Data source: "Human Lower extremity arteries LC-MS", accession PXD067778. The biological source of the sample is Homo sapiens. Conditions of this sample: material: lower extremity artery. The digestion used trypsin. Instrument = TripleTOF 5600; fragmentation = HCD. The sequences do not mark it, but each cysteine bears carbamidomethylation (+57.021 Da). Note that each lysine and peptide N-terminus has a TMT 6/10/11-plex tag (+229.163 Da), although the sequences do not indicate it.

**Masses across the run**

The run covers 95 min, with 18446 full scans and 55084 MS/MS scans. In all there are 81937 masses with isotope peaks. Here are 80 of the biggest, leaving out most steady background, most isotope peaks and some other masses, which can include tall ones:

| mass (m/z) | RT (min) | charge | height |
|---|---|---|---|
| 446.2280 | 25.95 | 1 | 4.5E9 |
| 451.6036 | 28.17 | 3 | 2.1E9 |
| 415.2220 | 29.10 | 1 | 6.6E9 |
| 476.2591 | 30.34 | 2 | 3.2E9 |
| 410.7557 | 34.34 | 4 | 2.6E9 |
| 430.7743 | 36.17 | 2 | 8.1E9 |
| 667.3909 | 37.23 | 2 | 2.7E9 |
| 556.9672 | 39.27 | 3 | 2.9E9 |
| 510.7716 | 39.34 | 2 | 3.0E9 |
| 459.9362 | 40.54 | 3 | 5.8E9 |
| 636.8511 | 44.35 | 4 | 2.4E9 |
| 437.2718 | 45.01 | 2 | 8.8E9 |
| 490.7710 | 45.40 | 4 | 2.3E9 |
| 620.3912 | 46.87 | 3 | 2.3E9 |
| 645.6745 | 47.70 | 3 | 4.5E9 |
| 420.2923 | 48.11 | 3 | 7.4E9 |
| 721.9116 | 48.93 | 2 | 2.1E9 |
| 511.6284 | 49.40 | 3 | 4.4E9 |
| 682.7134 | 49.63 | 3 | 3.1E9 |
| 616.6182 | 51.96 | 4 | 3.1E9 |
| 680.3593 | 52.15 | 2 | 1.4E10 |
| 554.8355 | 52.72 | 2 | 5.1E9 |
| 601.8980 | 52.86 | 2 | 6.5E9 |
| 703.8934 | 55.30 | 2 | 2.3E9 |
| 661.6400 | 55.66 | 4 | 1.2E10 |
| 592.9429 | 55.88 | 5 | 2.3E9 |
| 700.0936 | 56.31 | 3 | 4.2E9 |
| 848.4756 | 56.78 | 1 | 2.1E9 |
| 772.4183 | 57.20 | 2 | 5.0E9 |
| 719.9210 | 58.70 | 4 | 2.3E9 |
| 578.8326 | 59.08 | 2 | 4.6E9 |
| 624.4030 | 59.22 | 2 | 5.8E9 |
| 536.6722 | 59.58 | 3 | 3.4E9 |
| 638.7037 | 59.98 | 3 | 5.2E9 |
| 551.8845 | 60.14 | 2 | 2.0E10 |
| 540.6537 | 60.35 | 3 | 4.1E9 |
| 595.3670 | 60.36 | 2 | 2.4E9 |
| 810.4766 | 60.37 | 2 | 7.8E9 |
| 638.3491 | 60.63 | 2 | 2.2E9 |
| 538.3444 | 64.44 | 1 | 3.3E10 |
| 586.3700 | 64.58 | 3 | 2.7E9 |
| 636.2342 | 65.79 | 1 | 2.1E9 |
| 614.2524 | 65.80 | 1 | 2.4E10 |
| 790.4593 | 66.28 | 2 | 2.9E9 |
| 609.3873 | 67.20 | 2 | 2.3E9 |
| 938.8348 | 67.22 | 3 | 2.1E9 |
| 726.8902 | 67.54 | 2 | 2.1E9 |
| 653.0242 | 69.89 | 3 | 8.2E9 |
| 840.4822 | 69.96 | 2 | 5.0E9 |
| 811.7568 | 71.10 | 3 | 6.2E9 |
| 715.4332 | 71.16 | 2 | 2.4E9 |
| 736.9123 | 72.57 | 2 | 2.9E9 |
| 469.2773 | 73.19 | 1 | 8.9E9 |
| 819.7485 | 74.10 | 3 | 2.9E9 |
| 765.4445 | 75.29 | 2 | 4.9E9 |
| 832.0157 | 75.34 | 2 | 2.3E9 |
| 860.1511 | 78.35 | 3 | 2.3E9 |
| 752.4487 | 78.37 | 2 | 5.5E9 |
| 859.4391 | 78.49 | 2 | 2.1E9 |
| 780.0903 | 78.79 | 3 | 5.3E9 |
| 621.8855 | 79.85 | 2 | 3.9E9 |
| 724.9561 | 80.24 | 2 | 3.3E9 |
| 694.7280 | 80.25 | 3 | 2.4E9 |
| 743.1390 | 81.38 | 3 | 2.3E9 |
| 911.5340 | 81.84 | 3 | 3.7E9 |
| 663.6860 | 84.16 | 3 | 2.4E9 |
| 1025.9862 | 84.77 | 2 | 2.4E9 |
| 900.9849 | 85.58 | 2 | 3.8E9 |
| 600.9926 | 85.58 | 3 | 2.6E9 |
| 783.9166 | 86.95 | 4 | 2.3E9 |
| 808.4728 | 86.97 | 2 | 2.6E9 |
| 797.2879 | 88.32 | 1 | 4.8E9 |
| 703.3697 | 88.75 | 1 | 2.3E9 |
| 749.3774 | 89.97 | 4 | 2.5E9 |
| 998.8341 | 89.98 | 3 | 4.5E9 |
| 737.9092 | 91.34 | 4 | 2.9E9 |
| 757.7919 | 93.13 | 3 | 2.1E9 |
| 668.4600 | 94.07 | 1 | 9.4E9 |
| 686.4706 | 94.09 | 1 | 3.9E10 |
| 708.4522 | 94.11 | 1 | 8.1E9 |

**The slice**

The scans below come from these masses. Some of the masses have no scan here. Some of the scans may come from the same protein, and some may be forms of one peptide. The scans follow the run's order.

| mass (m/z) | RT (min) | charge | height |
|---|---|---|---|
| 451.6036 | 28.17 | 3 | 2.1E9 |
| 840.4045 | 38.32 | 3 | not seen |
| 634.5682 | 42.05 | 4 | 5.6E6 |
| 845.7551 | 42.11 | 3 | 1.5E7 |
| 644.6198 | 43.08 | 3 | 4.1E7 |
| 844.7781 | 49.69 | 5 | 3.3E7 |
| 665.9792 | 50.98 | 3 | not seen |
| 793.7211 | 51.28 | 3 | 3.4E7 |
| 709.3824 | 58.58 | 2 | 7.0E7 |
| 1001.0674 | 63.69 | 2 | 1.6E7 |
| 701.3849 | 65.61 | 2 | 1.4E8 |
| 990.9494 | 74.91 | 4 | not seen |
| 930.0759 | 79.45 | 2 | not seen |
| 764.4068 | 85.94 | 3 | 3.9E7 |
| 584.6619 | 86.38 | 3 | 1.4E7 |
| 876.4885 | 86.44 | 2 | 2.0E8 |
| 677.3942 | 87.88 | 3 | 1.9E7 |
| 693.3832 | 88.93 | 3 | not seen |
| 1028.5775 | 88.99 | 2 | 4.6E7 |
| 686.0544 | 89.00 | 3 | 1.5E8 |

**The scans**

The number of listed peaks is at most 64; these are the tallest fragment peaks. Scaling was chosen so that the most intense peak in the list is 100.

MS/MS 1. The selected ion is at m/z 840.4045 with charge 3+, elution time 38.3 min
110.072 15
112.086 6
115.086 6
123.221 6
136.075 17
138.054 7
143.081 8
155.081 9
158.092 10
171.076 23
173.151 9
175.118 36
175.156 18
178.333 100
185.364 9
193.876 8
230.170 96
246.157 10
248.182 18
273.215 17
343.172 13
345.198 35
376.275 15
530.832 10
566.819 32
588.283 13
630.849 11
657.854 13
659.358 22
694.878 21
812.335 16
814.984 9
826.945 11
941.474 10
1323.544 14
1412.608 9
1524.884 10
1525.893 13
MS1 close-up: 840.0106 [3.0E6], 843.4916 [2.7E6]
First choice: DVKESDQGAYTCEAM(+15.99)NAR
Estimated probability: 0.90
Source protein: Basement membrane-specific heparan sulfate proteoglycan core protein (HSPG2, P98160)
Assigned peaks: 112.086 = imm. R-NH3, 136.075 = imm. Y, 158.092 = y1-NH3, 175.118 = y1, 230.170 = tag ion, 246.157 = y2, 343.172 = y3-NH3, 345.198 = b1, 566.819 = b6 2+, 630.849 = b7 2+, 659.358 = b8 2+, 694.878 = b9 2+

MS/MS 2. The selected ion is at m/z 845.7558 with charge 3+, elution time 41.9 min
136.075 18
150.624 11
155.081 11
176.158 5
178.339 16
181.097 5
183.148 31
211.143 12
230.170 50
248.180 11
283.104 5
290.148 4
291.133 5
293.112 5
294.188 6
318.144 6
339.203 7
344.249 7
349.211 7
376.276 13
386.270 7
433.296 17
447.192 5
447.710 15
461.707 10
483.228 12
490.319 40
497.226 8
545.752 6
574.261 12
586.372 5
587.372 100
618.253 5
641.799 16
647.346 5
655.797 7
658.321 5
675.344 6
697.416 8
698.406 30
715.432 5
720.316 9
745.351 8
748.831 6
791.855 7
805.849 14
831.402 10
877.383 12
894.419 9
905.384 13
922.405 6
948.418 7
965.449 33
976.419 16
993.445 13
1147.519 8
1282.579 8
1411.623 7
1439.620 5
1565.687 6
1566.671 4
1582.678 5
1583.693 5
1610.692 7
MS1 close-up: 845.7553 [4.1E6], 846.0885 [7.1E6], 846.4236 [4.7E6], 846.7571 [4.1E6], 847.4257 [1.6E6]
First choice: RCESCAPGYEGNPIQPGGK
Estimated probability: 0.99
Source protein: Basement membrane-specific heparan sulfate proteoglycan core protein (HSPG2, P98160)
Assigned peaks: 136.075 = imm. Y, 155.081 = internal-PG, 183.148 = internal-PI-CO, 211.143 = internal-PI, 230.170 = tag ion, 293.112 = internal-YE, 294.188 = y4 2+, 318.144 = internal-PGY, 339.203 = internal-PIQ, 376.276 = y1, 386.270 = b1, 433.296 = y2, 461.707 = b5 2+, 490.319 = y3, 497.226 = b6 2+, 545.752 = b7 2+, 574.261 = b8 2+, 587.372 = y4, 618.253 = internal-PGYEGN, 647.346 = a3, 655.797 = b9 2+, 658.321 = b3-NH3, 675.344 = b3, 698.406 = y5-NH3, 715.432 = y5, 720.316 = b10 2+, 745.351 = b4-NH3, 748.831 = b11 2+, 805.849 = b12 2+, 894.419 = a5, 905.384 = b5-NH3, 922.405 = b5, 965.449 = a6, 976.419 = b6-NH3, 993.445 = b6, 1147.519 = b8, 1411.623 = a10, 1439.620 = b10, 1610.692 = b12

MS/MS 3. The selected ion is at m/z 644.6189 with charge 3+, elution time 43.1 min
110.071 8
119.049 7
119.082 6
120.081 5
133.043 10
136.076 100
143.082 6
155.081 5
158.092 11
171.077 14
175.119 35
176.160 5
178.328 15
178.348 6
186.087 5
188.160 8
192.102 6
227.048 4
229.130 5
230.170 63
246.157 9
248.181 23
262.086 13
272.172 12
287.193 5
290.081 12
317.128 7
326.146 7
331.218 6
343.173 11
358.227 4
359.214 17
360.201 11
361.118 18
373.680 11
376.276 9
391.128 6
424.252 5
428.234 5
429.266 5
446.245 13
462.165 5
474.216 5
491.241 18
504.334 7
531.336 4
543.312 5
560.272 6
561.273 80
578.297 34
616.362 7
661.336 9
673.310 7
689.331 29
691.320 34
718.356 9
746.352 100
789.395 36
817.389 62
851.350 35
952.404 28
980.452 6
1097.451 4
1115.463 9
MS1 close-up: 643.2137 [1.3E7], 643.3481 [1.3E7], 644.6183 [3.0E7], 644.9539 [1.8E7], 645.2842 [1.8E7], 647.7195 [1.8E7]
First choice: ESDQGAYTCEAMNAR
Estimated probability: 0.99
Source protein: Basement membrane-specific heparan sulfate proteoglycan core protein (HSPG2, P98160)
Assigned peaks: 133.043 = imm. C(cam), 136.076 = imm. Y, 158.092 = y1-NH3, 175.119 = y1, 186.087 = internal-QG, 229.130 = y2-NH3, 230.170 = tag ion, 246.157 = y2, 262.086 = internal-TC, 290.081 = internal-CE, 317.128 = internal-AMN, 331.218 = a1, 343.173 = y3-NH3, 359.214 = b1, 360.201 = y3, 361.118 = internal-CEA, 391.128 = internal-TCE, 428.234 = b2-H2O, 446.245 = b2, 462.165 = internal-TCEA, 474.216 = y4-NH3, 491.241 = y4, 561.273 = b3, 661.336 = a4, 673.310 = y6-H2O, 689.331 = b4, 691.320 = y6, 718.356 = a5, 746.352 = b5, 789.395 = a6, 817.389 = b6, 851.350 = y7, 952.404 = y8, 980.452 = b7, 1097.451 = y9-H2O, 1115.463 = y9

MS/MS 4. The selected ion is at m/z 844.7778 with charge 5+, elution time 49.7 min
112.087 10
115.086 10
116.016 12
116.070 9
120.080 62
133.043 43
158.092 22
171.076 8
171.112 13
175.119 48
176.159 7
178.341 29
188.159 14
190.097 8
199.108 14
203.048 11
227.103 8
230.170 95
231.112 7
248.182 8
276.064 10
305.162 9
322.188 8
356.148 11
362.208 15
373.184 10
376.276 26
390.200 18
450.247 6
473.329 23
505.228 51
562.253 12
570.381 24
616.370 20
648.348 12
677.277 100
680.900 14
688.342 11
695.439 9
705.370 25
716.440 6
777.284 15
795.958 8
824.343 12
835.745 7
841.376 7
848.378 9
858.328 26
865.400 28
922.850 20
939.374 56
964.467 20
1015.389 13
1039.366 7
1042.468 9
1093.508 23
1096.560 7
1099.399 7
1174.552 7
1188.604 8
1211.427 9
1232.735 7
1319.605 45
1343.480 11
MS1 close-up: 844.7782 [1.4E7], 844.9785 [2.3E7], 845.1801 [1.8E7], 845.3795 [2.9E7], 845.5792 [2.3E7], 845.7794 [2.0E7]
First choice: CDGDFDCEDRTDEANCPTKRPEEVCGPTQFR
Estimated probability: 0.99
Source protein: Basement membrane-specific heparan sulfate proteoglycan core protein (HSPG2, P98160)
Assigned peaks: 112.087 = imm. R-NH3, 120.080 = imm. F, 133.043 = imm. C(cam), 158.092 = y1-NH3, 171.112 = internal-PT-CO, 175.119 = y1, 199.108 = internal-PT, 227.103 = internal-PE, 230.170 = tag ion, 276.064 = internal-DC, 305.162 = y2-NH3, 322.188 = y2, 356.148 = internal-PEE, 362.208 = a1, 373.184 = internal-DRT, 390.200 = b1, 450.247 = y3, 505.228 = b2, 562.253 = b3, 648.348 = y5, 677.277 = b4, 688.342 = y6-NH3, 705.370 = y6, 824.343 = b5, 835.745 = y19 3+, 841.376 = precursor-NH3 5+, 848.378 = y7-NH3, 858.328 = b12 2+, 865.400 = y7, 922.850 = b13 2+, 939.374 = b6, 964.467 = y8, 1015.389 = b15 2+, 1093.508 = y9, 1099.399 = b7, 1319.605 = y11, 1343.480 = b9

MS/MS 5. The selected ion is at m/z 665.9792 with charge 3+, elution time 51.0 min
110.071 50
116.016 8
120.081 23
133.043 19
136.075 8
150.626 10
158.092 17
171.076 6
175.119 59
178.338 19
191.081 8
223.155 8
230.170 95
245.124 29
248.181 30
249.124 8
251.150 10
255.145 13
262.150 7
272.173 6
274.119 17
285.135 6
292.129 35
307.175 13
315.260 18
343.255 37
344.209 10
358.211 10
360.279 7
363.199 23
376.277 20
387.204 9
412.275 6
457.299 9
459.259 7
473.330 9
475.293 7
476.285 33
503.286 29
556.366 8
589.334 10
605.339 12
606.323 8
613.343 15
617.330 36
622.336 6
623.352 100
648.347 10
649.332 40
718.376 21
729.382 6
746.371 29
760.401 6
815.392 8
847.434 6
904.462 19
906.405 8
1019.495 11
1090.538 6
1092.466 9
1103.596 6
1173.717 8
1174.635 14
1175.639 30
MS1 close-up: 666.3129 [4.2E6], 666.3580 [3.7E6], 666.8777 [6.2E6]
First choice: LCNECADGSFHLSTR
Estimated probability: 0.98
Source protein: Basement membrane-specific heparan sulfate proteoglycan core protein (HSPG2, P98160)
Assigned peaks: 110.071 = imm. H, 120.081 = imm. F, 133.043 = imm. C(cam), 158.092 = y1-NH3, 175.119 = y1, 223.155 = internal-HL-CO, 230.170 = tag ion, 251.150 = internal-HL, 274.119 = internal-GSF-H2O, 285.135 = internal-FH, 292.129 = internal-GSF, 307.175 = y5 2+, 315.260 = a1, 343.255 = b1, 363.199 = y3, 459.259 = y4-NH3, 475.293 = a2, 476.285 = y4, 503.286 = b2, 589.334 = a3, 613.343 = y5, 617.330 = b3, 718.376 = a4, 746.371 = b4, 847.434 = y7, 904.462 = y8, 906.405 = b5, 1019.495 = y9, 1090.538 = y10, 1092.466 = b7

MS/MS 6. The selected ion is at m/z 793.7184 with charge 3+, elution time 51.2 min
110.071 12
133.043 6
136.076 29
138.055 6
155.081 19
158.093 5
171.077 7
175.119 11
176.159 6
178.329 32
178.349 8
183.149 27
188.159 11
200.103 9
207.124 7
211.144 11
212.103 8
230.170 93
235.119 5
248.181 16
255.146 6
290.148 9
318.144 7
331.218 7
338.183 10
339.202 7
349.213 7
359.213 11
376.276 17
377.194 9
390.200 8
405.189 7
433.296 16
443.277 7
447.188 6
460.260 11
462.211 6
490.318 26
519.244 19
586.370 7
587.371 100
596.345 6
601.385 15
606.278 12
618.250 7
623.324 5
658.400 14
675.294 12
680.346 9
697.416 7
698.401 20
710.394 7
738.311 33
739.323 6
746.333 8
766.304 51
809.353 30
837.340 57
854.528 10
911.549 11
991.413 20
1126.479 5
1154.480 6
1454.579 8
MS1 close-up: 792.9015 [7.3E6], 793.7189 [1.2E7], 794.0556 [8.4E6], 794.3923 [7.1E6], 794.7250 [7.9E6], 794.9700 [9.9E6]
Against scan 2, the neutral mass is about 156.11 Da lighter. Shared peaks include scan 2's y1, y2, y3 and y4. Shifted by that mass: scan 2's b3 to 519.244 (b2 here), b5 to 766.304 (b4 here), b6 to 837.340 (b5 here), b8 to 991.413 (b7 here), b12 to 1454.579 (b11 here).
First choice: CESCAPGYEGNPIQPGGK
Estimated probability: 0.99
Source protein: Basement membrane-specific heparan sulfate proteoglycan core protein (HSPG2, P98160)
Assigned peaks: 133.043 = imm. C(cam), 136.076 = imm. Y, 212.103 = internal-PGG, 230.170 = tag ion, 318.144 = internal-PGY, 339.202 = internal-PIQ, 376.276 = y1, 390.200 = b1, 433.296 = y2, 447.188 = internal-PGYE, 490.318 = y3, 519.244 = b2, 587.371 = y4, 606.278 = b3, 618.250 = internal-PGYEGN, 698.401 = y5-NH3, 738.311 = a4, 766.304 = b4, 809.353 = a5, 837.340 = b5, 991.413 = b7, 1126.479 = a8, 1154.480 = b8, 1454.579 = b11

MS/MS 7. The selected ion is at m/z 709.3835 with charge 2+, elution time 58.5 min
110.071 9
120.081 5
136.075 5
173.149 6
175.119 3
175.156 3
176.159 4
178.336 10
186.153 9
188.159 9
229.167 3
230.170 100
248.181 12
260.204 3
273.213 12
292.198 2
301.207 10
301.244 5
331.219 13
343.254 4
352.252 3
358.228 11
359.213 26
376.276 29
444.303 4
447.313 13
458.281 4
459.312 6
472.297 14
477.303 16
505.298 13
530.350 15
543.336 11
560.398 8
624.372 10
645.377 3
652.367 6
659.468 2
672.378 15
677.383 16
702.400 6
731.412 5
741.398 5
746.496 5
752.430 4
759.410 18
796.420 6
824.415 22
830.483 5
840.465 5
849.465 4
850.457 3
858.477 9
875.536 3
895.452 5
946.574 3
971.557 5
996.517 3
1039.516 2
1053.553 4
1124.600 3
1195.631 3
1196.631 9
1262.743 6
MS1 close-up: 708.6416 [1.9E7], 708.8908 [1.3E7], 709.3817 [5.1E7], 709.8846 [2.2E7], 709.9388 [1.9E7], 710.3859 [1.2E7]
First choice: AGFFGDAM(+15.99)K
Estimated probability: 0.99
Source protein: Basement membrane-specific heparan sulfate proteoglycan core protein (HSPG2, P98160)
Assigned peaks: 120.081 = imm. F, 230.170 = tag ion, 273.213 = a1, 301.207 = b1, 358.228 = b2, 376.276 = y1, 459.312 = y2-CH4SO, 477.303 = a3, 505.298 = b3, 530.350 = y3-CH4SO, 624.372 = a4, 645.377 = y4-CH4SO, 652.367 = b4, 677.383 = precursor-CH4SO 2+, 702.400 = y5-CH4SO, 796.420 = a6, 824.415 = b6, 849.465 = y6-CH4SO, 895.452 = b7, 1053.553 = y8-CH4SO
Likely co-fragmented peptide: ELAESVIAK (2+), giving 447.313 = y2, 472.297 = b2, 543.336 = b3, 560.398 = y3, 659.468 = y4, 672.378 = b4, 746.496 = y5, 759.410 = b5, 858.477 = b6, 875.536 = y6, 946.574 = y7, 971.557 = b7

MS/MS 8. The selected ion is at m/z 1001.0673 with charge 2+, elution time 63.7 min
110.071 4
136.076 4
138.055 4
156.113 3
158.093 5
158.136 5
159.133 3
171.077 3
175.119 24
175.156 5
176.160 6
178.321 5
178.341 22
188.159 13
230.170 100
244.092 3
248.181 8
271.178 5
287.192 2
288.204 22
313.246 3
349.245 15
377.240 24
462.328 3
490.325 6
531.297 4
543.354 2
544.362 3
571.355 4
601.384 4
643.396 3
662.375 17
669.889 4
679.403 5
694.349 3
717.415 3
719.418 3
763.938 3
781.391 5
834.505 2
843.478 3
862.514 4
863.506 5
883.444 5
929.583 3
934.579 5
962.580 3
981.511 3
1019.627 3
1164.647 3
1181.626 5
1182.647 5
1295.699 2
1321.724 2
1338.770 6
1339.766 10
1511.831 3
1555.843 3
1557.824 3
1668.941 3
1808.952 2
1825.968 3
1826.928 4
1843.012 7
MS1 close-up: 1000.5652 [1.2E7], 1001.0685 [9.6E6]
First choice: FLGDKVTSYGGELR as its M+1 isotope
Estimated probability: 0.99
Source protein: Basement membrane-specific heparan sulfate proteoglycan core protein (HSPG2, P98160)
Assigned peaks: 136.076 = imm. Y, 158.093 = y1-NH3, 175.119 = y1, 230.170 = tag ion, 244.092 = internal-GGE, 271.178 = y2-NH3, 288.204 = y2, 349.245 = a1, 377.240 = b1, 462.328 = a2, 490.325 = b2, 531.297 = y5, 643.396 = internal-LGDK, 662.375 = b4, 669.889 = y10 2+, 694.349 = y6, 763.938 = b10 2+, 781.391 = y7, 981.511 = y9, 1019.627 = b5, 1321.724 = y10-NH3, 1338.770 = y10, 1339.766 = y10 13C, 1808.952 = b13-NH3

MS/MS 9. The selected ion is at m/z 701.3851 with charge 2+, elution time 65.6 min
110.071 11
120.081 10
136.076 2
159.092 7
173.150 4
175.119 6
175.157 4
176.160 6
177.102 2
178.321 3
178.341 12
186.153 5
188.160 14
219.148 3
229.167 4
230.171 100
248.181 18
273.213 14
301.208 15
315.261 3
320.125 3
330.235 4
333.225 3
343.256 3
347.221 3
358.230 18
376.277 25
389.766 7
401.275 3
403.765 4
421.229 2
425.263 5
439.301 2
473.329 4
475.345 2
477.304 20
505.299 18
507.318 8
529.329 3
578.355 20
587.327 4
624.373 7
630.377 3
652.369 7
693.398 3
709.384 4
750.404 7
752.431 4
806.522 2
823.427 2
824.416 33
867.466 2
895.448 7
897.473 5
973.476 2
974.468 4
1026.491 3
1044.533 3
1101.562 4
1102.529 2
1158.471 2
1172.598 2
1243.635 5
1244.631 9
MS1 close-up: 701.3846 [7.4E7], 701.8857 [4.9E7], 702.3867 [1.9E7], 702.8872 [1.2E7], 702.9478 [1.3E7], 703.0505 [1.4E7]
Relative to scan 7, this peptide measures about 16.00 Da lighter. Shared peaks include that scan's b1, b2, b3, b4, b6, b7 and y1.
First choice: AGFFGDAMK
Estimated probability: 0.99
Source protein: Basement membrane-specific heparan sulfate proteoglycan core protein (HSPG2, P98160)
Assigned peaks: 120.081 = imm. F, 230.171 = tag ion, 273.213 = a1, 301.208 = b1, 320.125 = internal-FGD, 330.235 = a2, 358.230 = b2, 376.277 = y1, 477.304 = a3, 505.299 = b3, 507.318 = y2, 578.355 = y3, 624.373 = a4, 652.369 = b4, 709.384 = b5, 750.404 = y5, 824.416 = b6, 895.448 = b7, 897.473 = y6, 1026.491 = b8, 1044.533 = y7, 1101.562 = y8

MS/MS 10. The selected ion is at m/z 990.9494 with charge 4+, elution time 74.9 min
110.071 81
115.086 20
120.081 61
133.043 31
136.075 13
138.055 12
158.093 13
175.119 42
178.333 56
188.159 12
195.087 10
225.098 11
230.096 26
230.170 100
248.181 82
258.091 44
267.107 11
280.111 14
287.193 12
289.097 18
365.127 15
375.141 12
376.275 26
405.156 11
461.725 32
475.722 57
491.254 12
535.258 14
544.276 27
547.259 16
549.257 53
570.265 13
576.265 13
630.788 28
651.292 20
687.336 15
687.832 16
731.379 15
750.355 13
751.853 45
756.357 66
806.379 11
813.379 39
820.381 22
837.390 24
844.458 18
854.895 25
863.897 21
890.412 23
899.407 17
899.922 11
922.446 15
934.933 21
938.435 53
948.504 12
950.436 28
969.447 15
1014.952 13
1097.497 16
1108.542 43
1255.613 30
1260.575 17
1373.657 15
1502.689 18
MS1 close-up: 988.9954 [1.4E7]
First choice: GPCPDGHFYLEHSAACLPCFCFGITSVCQSTR
Estimated probability: 0.99
Source protein: Basement membrane-specific heparan sulfate proteoglycan core protein (HSPG2, P98160)
Assigned peaks: 110.071 = imm. H, 120.081 = imm. F, 133.043 = imm. C(cam), 136.075 = imm. Y, 158.093 = y1-NH3, 175.119 = y1, 195.087 = internal-GH, 225.098 = internal-HS, 230.096 = internal-PC-CO, 230.170 = tag ion, 258.091 = internal-PC, 267.107 = internal-EH, 287.193 = b1, 289.097 = internal-CQ, 365.127 = internal-CFG, 475.722 = b7 2+, 491.254 = y4, 544.276 = b3, 547.259 = b12 3+, 549.257 = b8 2+, 576.265 = b13 3+, 630.788 = b9 2+, 651.292 = y5, 687.336 = b10 2+, 687.832 = b10 2+ 13C, 750.355 = y6, 751.853 = b11 2+, 756.357 = b5, 813.379 = b6, 820.381 = b12 2+, 837.390 = y7, 854.895 = b13-H2O 2+, 863.897 = b13 2+, 890.412 = b14-H2O 2+, 899.407 = b14 2+, 922.446 = a7, 934.933 = b15 2+, 938.435 = y8, 950.436 = b7, 1014.952 = b16 2+, 1097.497 = b8, 1108.542 = y10, 1255.613 = y11, 1260.575 = b9, 1373.657 = b10, 1502.689 = b11

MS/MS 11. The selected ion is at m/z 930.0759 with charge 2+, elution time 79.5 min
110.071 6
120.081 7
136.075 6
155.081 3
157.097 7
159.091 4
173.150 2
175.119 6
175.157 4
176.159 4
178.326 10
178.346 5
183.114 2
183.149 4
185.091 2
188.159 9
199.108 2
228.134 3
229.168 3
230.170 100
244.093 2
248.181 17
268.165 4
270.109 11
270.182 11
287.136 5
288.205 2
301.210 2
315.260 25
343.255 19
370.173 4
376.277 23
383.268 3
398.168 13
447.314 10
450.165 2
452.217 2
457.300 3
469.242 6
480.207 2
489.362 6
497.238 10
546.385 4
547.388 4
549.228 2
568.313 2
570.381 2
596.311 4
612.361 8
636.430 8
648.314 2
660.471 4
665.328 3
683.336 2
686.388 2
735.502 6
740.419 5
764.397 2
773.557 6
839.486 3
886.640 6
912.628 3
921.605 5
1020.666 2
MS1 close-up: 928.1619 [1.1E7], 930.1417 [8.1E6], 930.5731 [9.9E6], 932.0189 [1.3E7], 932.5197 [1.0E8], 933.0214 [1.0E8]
First choice: IPGDQVVSVVFIK
Estimated probability: 0.99
Source protein: Basement membrane-specific heparan sulfate proteoglycan core protein (HSPG2, P98160)
Assigned peaks: 120.081 = imm. F, 230.170 = tag ion, 270.109 = internal-PGD, 315.260 = a1, 343.255 = b1, 376.277 = y1, 398.168 = internal-PGDQ, 489.362 = y2, 497.238 = internal-PGDQV, 596.311 = internal-PGDQVV, 612.361 = b4, 636.430 = y3, 735.502 = y4, 740.419 = b5, 839.486 = b6, 921.605 = y6, 1020.666 = y7

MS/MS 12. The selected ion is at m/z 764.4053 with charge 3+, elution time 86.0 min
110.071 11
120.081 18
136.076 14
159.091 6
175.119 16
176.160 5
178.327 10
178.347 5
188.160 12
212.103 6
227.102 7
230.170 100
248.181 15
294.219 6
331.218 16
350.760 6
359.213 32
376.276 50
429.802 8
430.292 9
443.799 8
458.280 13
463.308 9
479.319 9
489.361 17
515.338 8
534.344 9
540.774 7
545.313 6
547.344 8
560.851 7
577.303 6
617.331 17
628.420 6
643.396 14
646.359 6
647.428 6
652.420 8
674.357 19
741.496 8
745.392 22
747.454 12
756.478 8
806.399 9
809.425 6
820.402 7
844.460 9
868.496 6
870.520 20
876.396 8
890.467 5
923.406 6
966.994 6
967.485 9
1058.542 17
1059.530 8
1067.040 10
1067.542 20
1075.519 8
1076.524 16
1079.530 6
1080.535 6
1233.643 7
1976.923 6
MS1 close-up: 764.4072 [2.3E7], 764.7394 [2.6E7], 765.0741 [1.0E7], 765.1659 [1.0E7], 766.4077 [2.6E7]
First choice: EVSEAVVDTLESEYLK and a sodium ion in place of a proton (+21.982 Da), position not fixed by the fragments
Estimated probability: 0.90
Source protein: Basement membrane-specific heparan sulfate proteoglycan core protein (HSPG2, P98160)
Assigned peaks: 136.076 = imm. Y, 230.170 = tag ion, 331.218 = a1, 359.213 = b1, 376.276 = y1, 430.292 = a2, 458.280 = b2, 489.361 = y2, 545.313 = b3, 617.331 = y8 2+, 646.359 = a4, 652.420 = y3, 674.357 = b4, 745.392 = b5, 809.425 = y12 2+, 844.460 = b6, 890.467 = y5, 966.994 = y15 2+, 1058.542 = b8, 1233.643 = y8

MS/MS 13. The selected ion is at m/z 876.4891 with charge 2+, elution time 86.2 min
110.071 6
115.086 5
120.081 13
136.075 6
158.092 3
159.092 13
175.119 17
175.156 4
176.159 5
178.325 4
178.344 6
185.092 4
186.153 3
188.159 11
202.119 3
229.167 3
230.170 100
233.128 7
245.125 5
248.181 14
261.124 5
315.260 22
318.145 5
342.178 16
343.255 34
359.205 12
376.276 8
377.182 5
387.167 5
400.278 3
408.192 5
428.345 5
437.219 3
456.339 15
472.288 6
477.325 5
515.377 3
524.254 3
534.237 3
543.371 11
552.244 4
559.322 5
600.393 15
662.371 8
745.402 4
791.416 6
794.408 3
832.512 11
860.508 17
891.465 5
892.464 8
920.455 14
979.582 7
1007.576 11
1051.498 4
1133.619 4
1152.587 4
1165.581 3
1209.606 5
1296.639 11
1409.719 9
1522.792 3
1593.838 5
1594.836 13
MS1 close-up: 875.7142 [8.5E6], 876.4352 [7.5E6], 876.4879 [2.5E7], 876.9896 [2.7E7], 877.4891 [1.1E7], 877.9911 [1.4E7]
First choice: LLSGPYFWSLPSR
Estimated probability: 0.99
Source protein: Basement membrane-specific heparan sulfate proteoglycan core protein (HSPG2, P98160)
Assigned peaks: 120.081 = imm. F, 136.075 = imm. Y, 158.092 = y1-NH3, 159.092 = imm. W, 175.119 = y1, 185.092 = internal-PS, 230.170 = tag ion, 233.128 = internal-PY-CO, 245.125 = y2-NH3, 261.124 = internal-PY, 315.260 = a1, 318.145 = internal-GPY, 342.178 = y3-NH3, 343.255 = b1, 359.205 = y3, 408.192 = internal-PYF, 428.345 = a2, 456.339 = b2, 472.288 = y4, 515.377 = a3, 543.371 = b3, 559.322 = y5, 600.393 = b4, 745.402 = y6, 832.512 = a6, 860.508 = b6, 892.464 = y7, 979.582 = a7, 1007.576 = b7, 1152.587 = y9, 1209.606 = y10, 1296.639 = y11, 1409.719 = y12

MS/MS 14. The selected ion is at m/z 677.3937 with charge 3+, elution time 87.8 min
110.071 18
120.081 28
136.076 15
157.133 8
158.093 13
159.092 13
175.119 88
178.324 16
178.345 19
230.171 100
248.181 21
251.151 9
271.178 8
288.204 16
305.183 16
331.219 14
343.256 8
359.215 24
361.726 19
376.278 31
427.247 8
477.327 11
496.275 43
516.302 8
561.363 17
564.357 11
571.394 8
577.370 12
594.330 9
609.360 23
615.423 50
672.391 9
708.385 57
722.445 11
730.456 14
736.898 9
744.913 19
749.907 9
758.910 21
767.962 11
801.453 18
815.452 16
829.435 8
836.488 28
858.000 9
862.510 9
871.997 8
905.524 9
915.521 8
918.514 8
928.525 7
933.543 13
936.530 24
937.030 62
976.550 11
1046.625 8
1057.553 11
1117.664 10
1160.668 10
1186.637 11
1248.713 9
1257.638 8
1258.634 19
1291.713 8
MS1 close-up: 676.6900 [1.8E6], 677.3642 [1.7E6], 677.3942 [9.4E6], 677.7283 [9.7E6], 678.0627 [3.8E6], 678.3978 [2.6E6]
First choice: none found

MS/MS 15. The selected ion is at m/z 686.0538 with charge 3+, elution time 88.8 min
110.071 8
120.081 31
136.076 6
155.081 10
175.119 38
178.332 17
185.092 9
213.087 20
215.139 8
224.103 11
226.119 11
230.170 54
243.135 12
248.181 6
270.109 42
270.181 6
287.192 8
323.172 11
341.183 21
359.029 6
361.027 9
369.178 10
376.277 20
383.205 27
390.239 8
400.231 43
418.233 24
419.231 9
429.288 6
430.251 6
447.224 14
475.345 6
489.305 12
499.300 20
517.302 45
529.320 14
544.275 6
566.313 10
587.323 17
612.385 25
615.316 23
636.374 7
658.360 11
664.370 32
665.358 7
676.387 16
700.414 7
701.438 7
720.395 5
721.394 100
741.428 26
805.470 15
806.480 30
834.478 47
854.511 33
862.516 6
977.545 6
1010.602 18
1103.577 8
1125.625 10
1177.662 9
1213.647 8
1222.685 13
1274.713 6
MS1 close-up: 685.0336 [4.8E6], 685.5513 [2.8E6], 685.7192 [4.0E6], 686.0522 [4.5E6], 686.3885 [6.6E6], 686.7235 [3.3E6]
First choice: GMVFGIPDGVLELVPQR
Estimated probability: 0.99
Source protein: Basement membrane-specific heparan sulfate proteoglycan core protein (HSPG2, P98160)
Assigned peaks: 120.081 = imm. F, 175.119 = y1, 185.092 = internal-PD-CO, 213.087 = internal-PD, 215.139 = internal-LE-CO, 226.119 = internal-PQ, 230.170 = tag ion, 243.135 = internal-LE, 270.109 = internal-PDG, 270.181 = internal-GVL, 287.192 = b1, 369.178 = internal-PDGV, 383.205 = y3-NH3, 390.239 = a2, 400.231 = y3, 418.233 = b2, 489.305 = a3, 499.300 = y4, 517.302 = b3, 612.385 = y5, 636.374 = a4, 664.370 = b4, 721.394 = b5, 741.428 = y6, 806.480 = a6, 834.478 = b6, 854.511 = y7, 1010.602 = y9, 1103.577 = b9, 1125.625 = y10, 1222.685 = y11

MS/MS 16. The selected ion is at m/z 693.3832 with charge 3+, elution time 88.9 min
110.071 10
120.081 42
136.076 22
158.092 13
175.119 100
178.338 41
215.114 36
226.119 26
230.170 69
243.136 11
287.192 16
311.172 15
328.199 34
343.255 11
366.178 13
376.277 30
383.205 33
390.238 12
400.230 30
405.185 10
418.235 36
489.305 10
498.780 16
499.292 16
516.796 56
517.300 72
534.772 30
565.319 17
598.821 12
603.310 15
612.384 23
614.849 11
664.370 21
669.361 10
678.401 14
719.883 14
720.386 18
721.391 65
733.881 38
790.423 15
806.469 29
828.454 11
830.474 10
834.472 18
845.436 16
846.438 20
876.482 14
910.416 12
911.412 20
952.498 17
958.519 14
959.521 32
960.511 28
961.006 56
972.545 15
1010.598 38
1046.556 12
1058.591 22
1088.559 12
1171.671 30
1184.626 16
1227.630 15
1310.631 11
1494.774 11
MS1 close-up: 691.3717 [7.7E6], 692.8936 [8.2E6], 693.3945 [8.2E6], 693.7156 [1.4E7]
First choice: not identified

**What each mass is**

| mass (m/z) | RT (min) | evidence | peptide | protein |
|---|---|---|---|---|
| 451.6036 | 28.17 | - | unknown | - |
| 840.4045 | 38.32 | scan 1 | DVKESDQGAYTCEAM(+15.99)NAR | HSPG2 |
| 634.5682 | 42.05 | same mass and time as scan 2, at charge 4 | RCESCAPGYEGNPIQPGGK | HSPG2 |
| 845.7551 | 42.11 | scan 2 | RCESCAPGYEGNPIQPGGK | HSPG2 |
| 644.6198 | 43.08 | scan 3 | ESDQGAYTCEAMNAR | HSPG2 |
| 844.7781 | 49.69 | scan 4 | CDGDFDCEDRTDEANCPTKRPEEVCGPTQFR | HSPG2 |
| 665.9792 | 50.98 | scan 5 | LCNECADGSFHLSTR | HSPG2 |
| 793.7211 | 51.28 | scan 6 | CESCAPGYEGNPIQPGGK | HSPG2 |
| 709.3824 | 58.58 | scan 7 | AGFFGDAM(+15.99)K | HSPG2 |
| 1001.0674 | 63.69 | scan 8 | FLGDKVTSYGGELR as its M+1 isotope | HSPG2 |
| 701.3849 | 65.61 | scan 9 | AGFFGDAMK | HSPG2 |
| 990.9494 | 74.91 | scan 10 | GPCPDGHFYLEHSAACLPCFCFGITSVCQSTR | HSPG2 |
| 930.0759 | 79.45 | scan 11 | IPGDQVVSVVFIK | HSPG2 |
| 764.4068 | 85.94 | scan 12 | EVSEAVVDTLESEYLK and a sodium ion in place of a proton (+21.982 Da), position not fixed by the fragments | HSPG2 |
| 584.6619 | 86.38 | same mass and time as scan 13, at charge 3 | LLSGPYFWSLPSR | HSPG2 |
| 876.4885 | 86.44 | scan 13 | LLSGPYFWSLPSR | HSPG2 |
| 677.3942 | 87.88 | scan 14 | unknown | - |
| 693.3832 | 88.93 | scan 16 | unknown | - |
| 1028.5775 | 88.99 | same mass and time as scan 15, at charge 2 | GMVFGIPDGVLELVPQR | HSPG2 |
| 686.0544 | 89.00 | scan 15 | GMVFGIPDGVLELVPQR | HSPG2 |

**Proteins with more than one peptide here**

- Scans 1, 2, 3, 4, 5, 6, 7, 8, 9, 10, 11, 12, 13 and 15: 13 peptides of Basement membrane-specific heparan sulfate proteoglycan core protein (HSPG2, P98160). These scans cover residues 110-138, 344-374, 468-534, 797-805, 850-868, 902-916 and 984-1010 of its 4391 residues.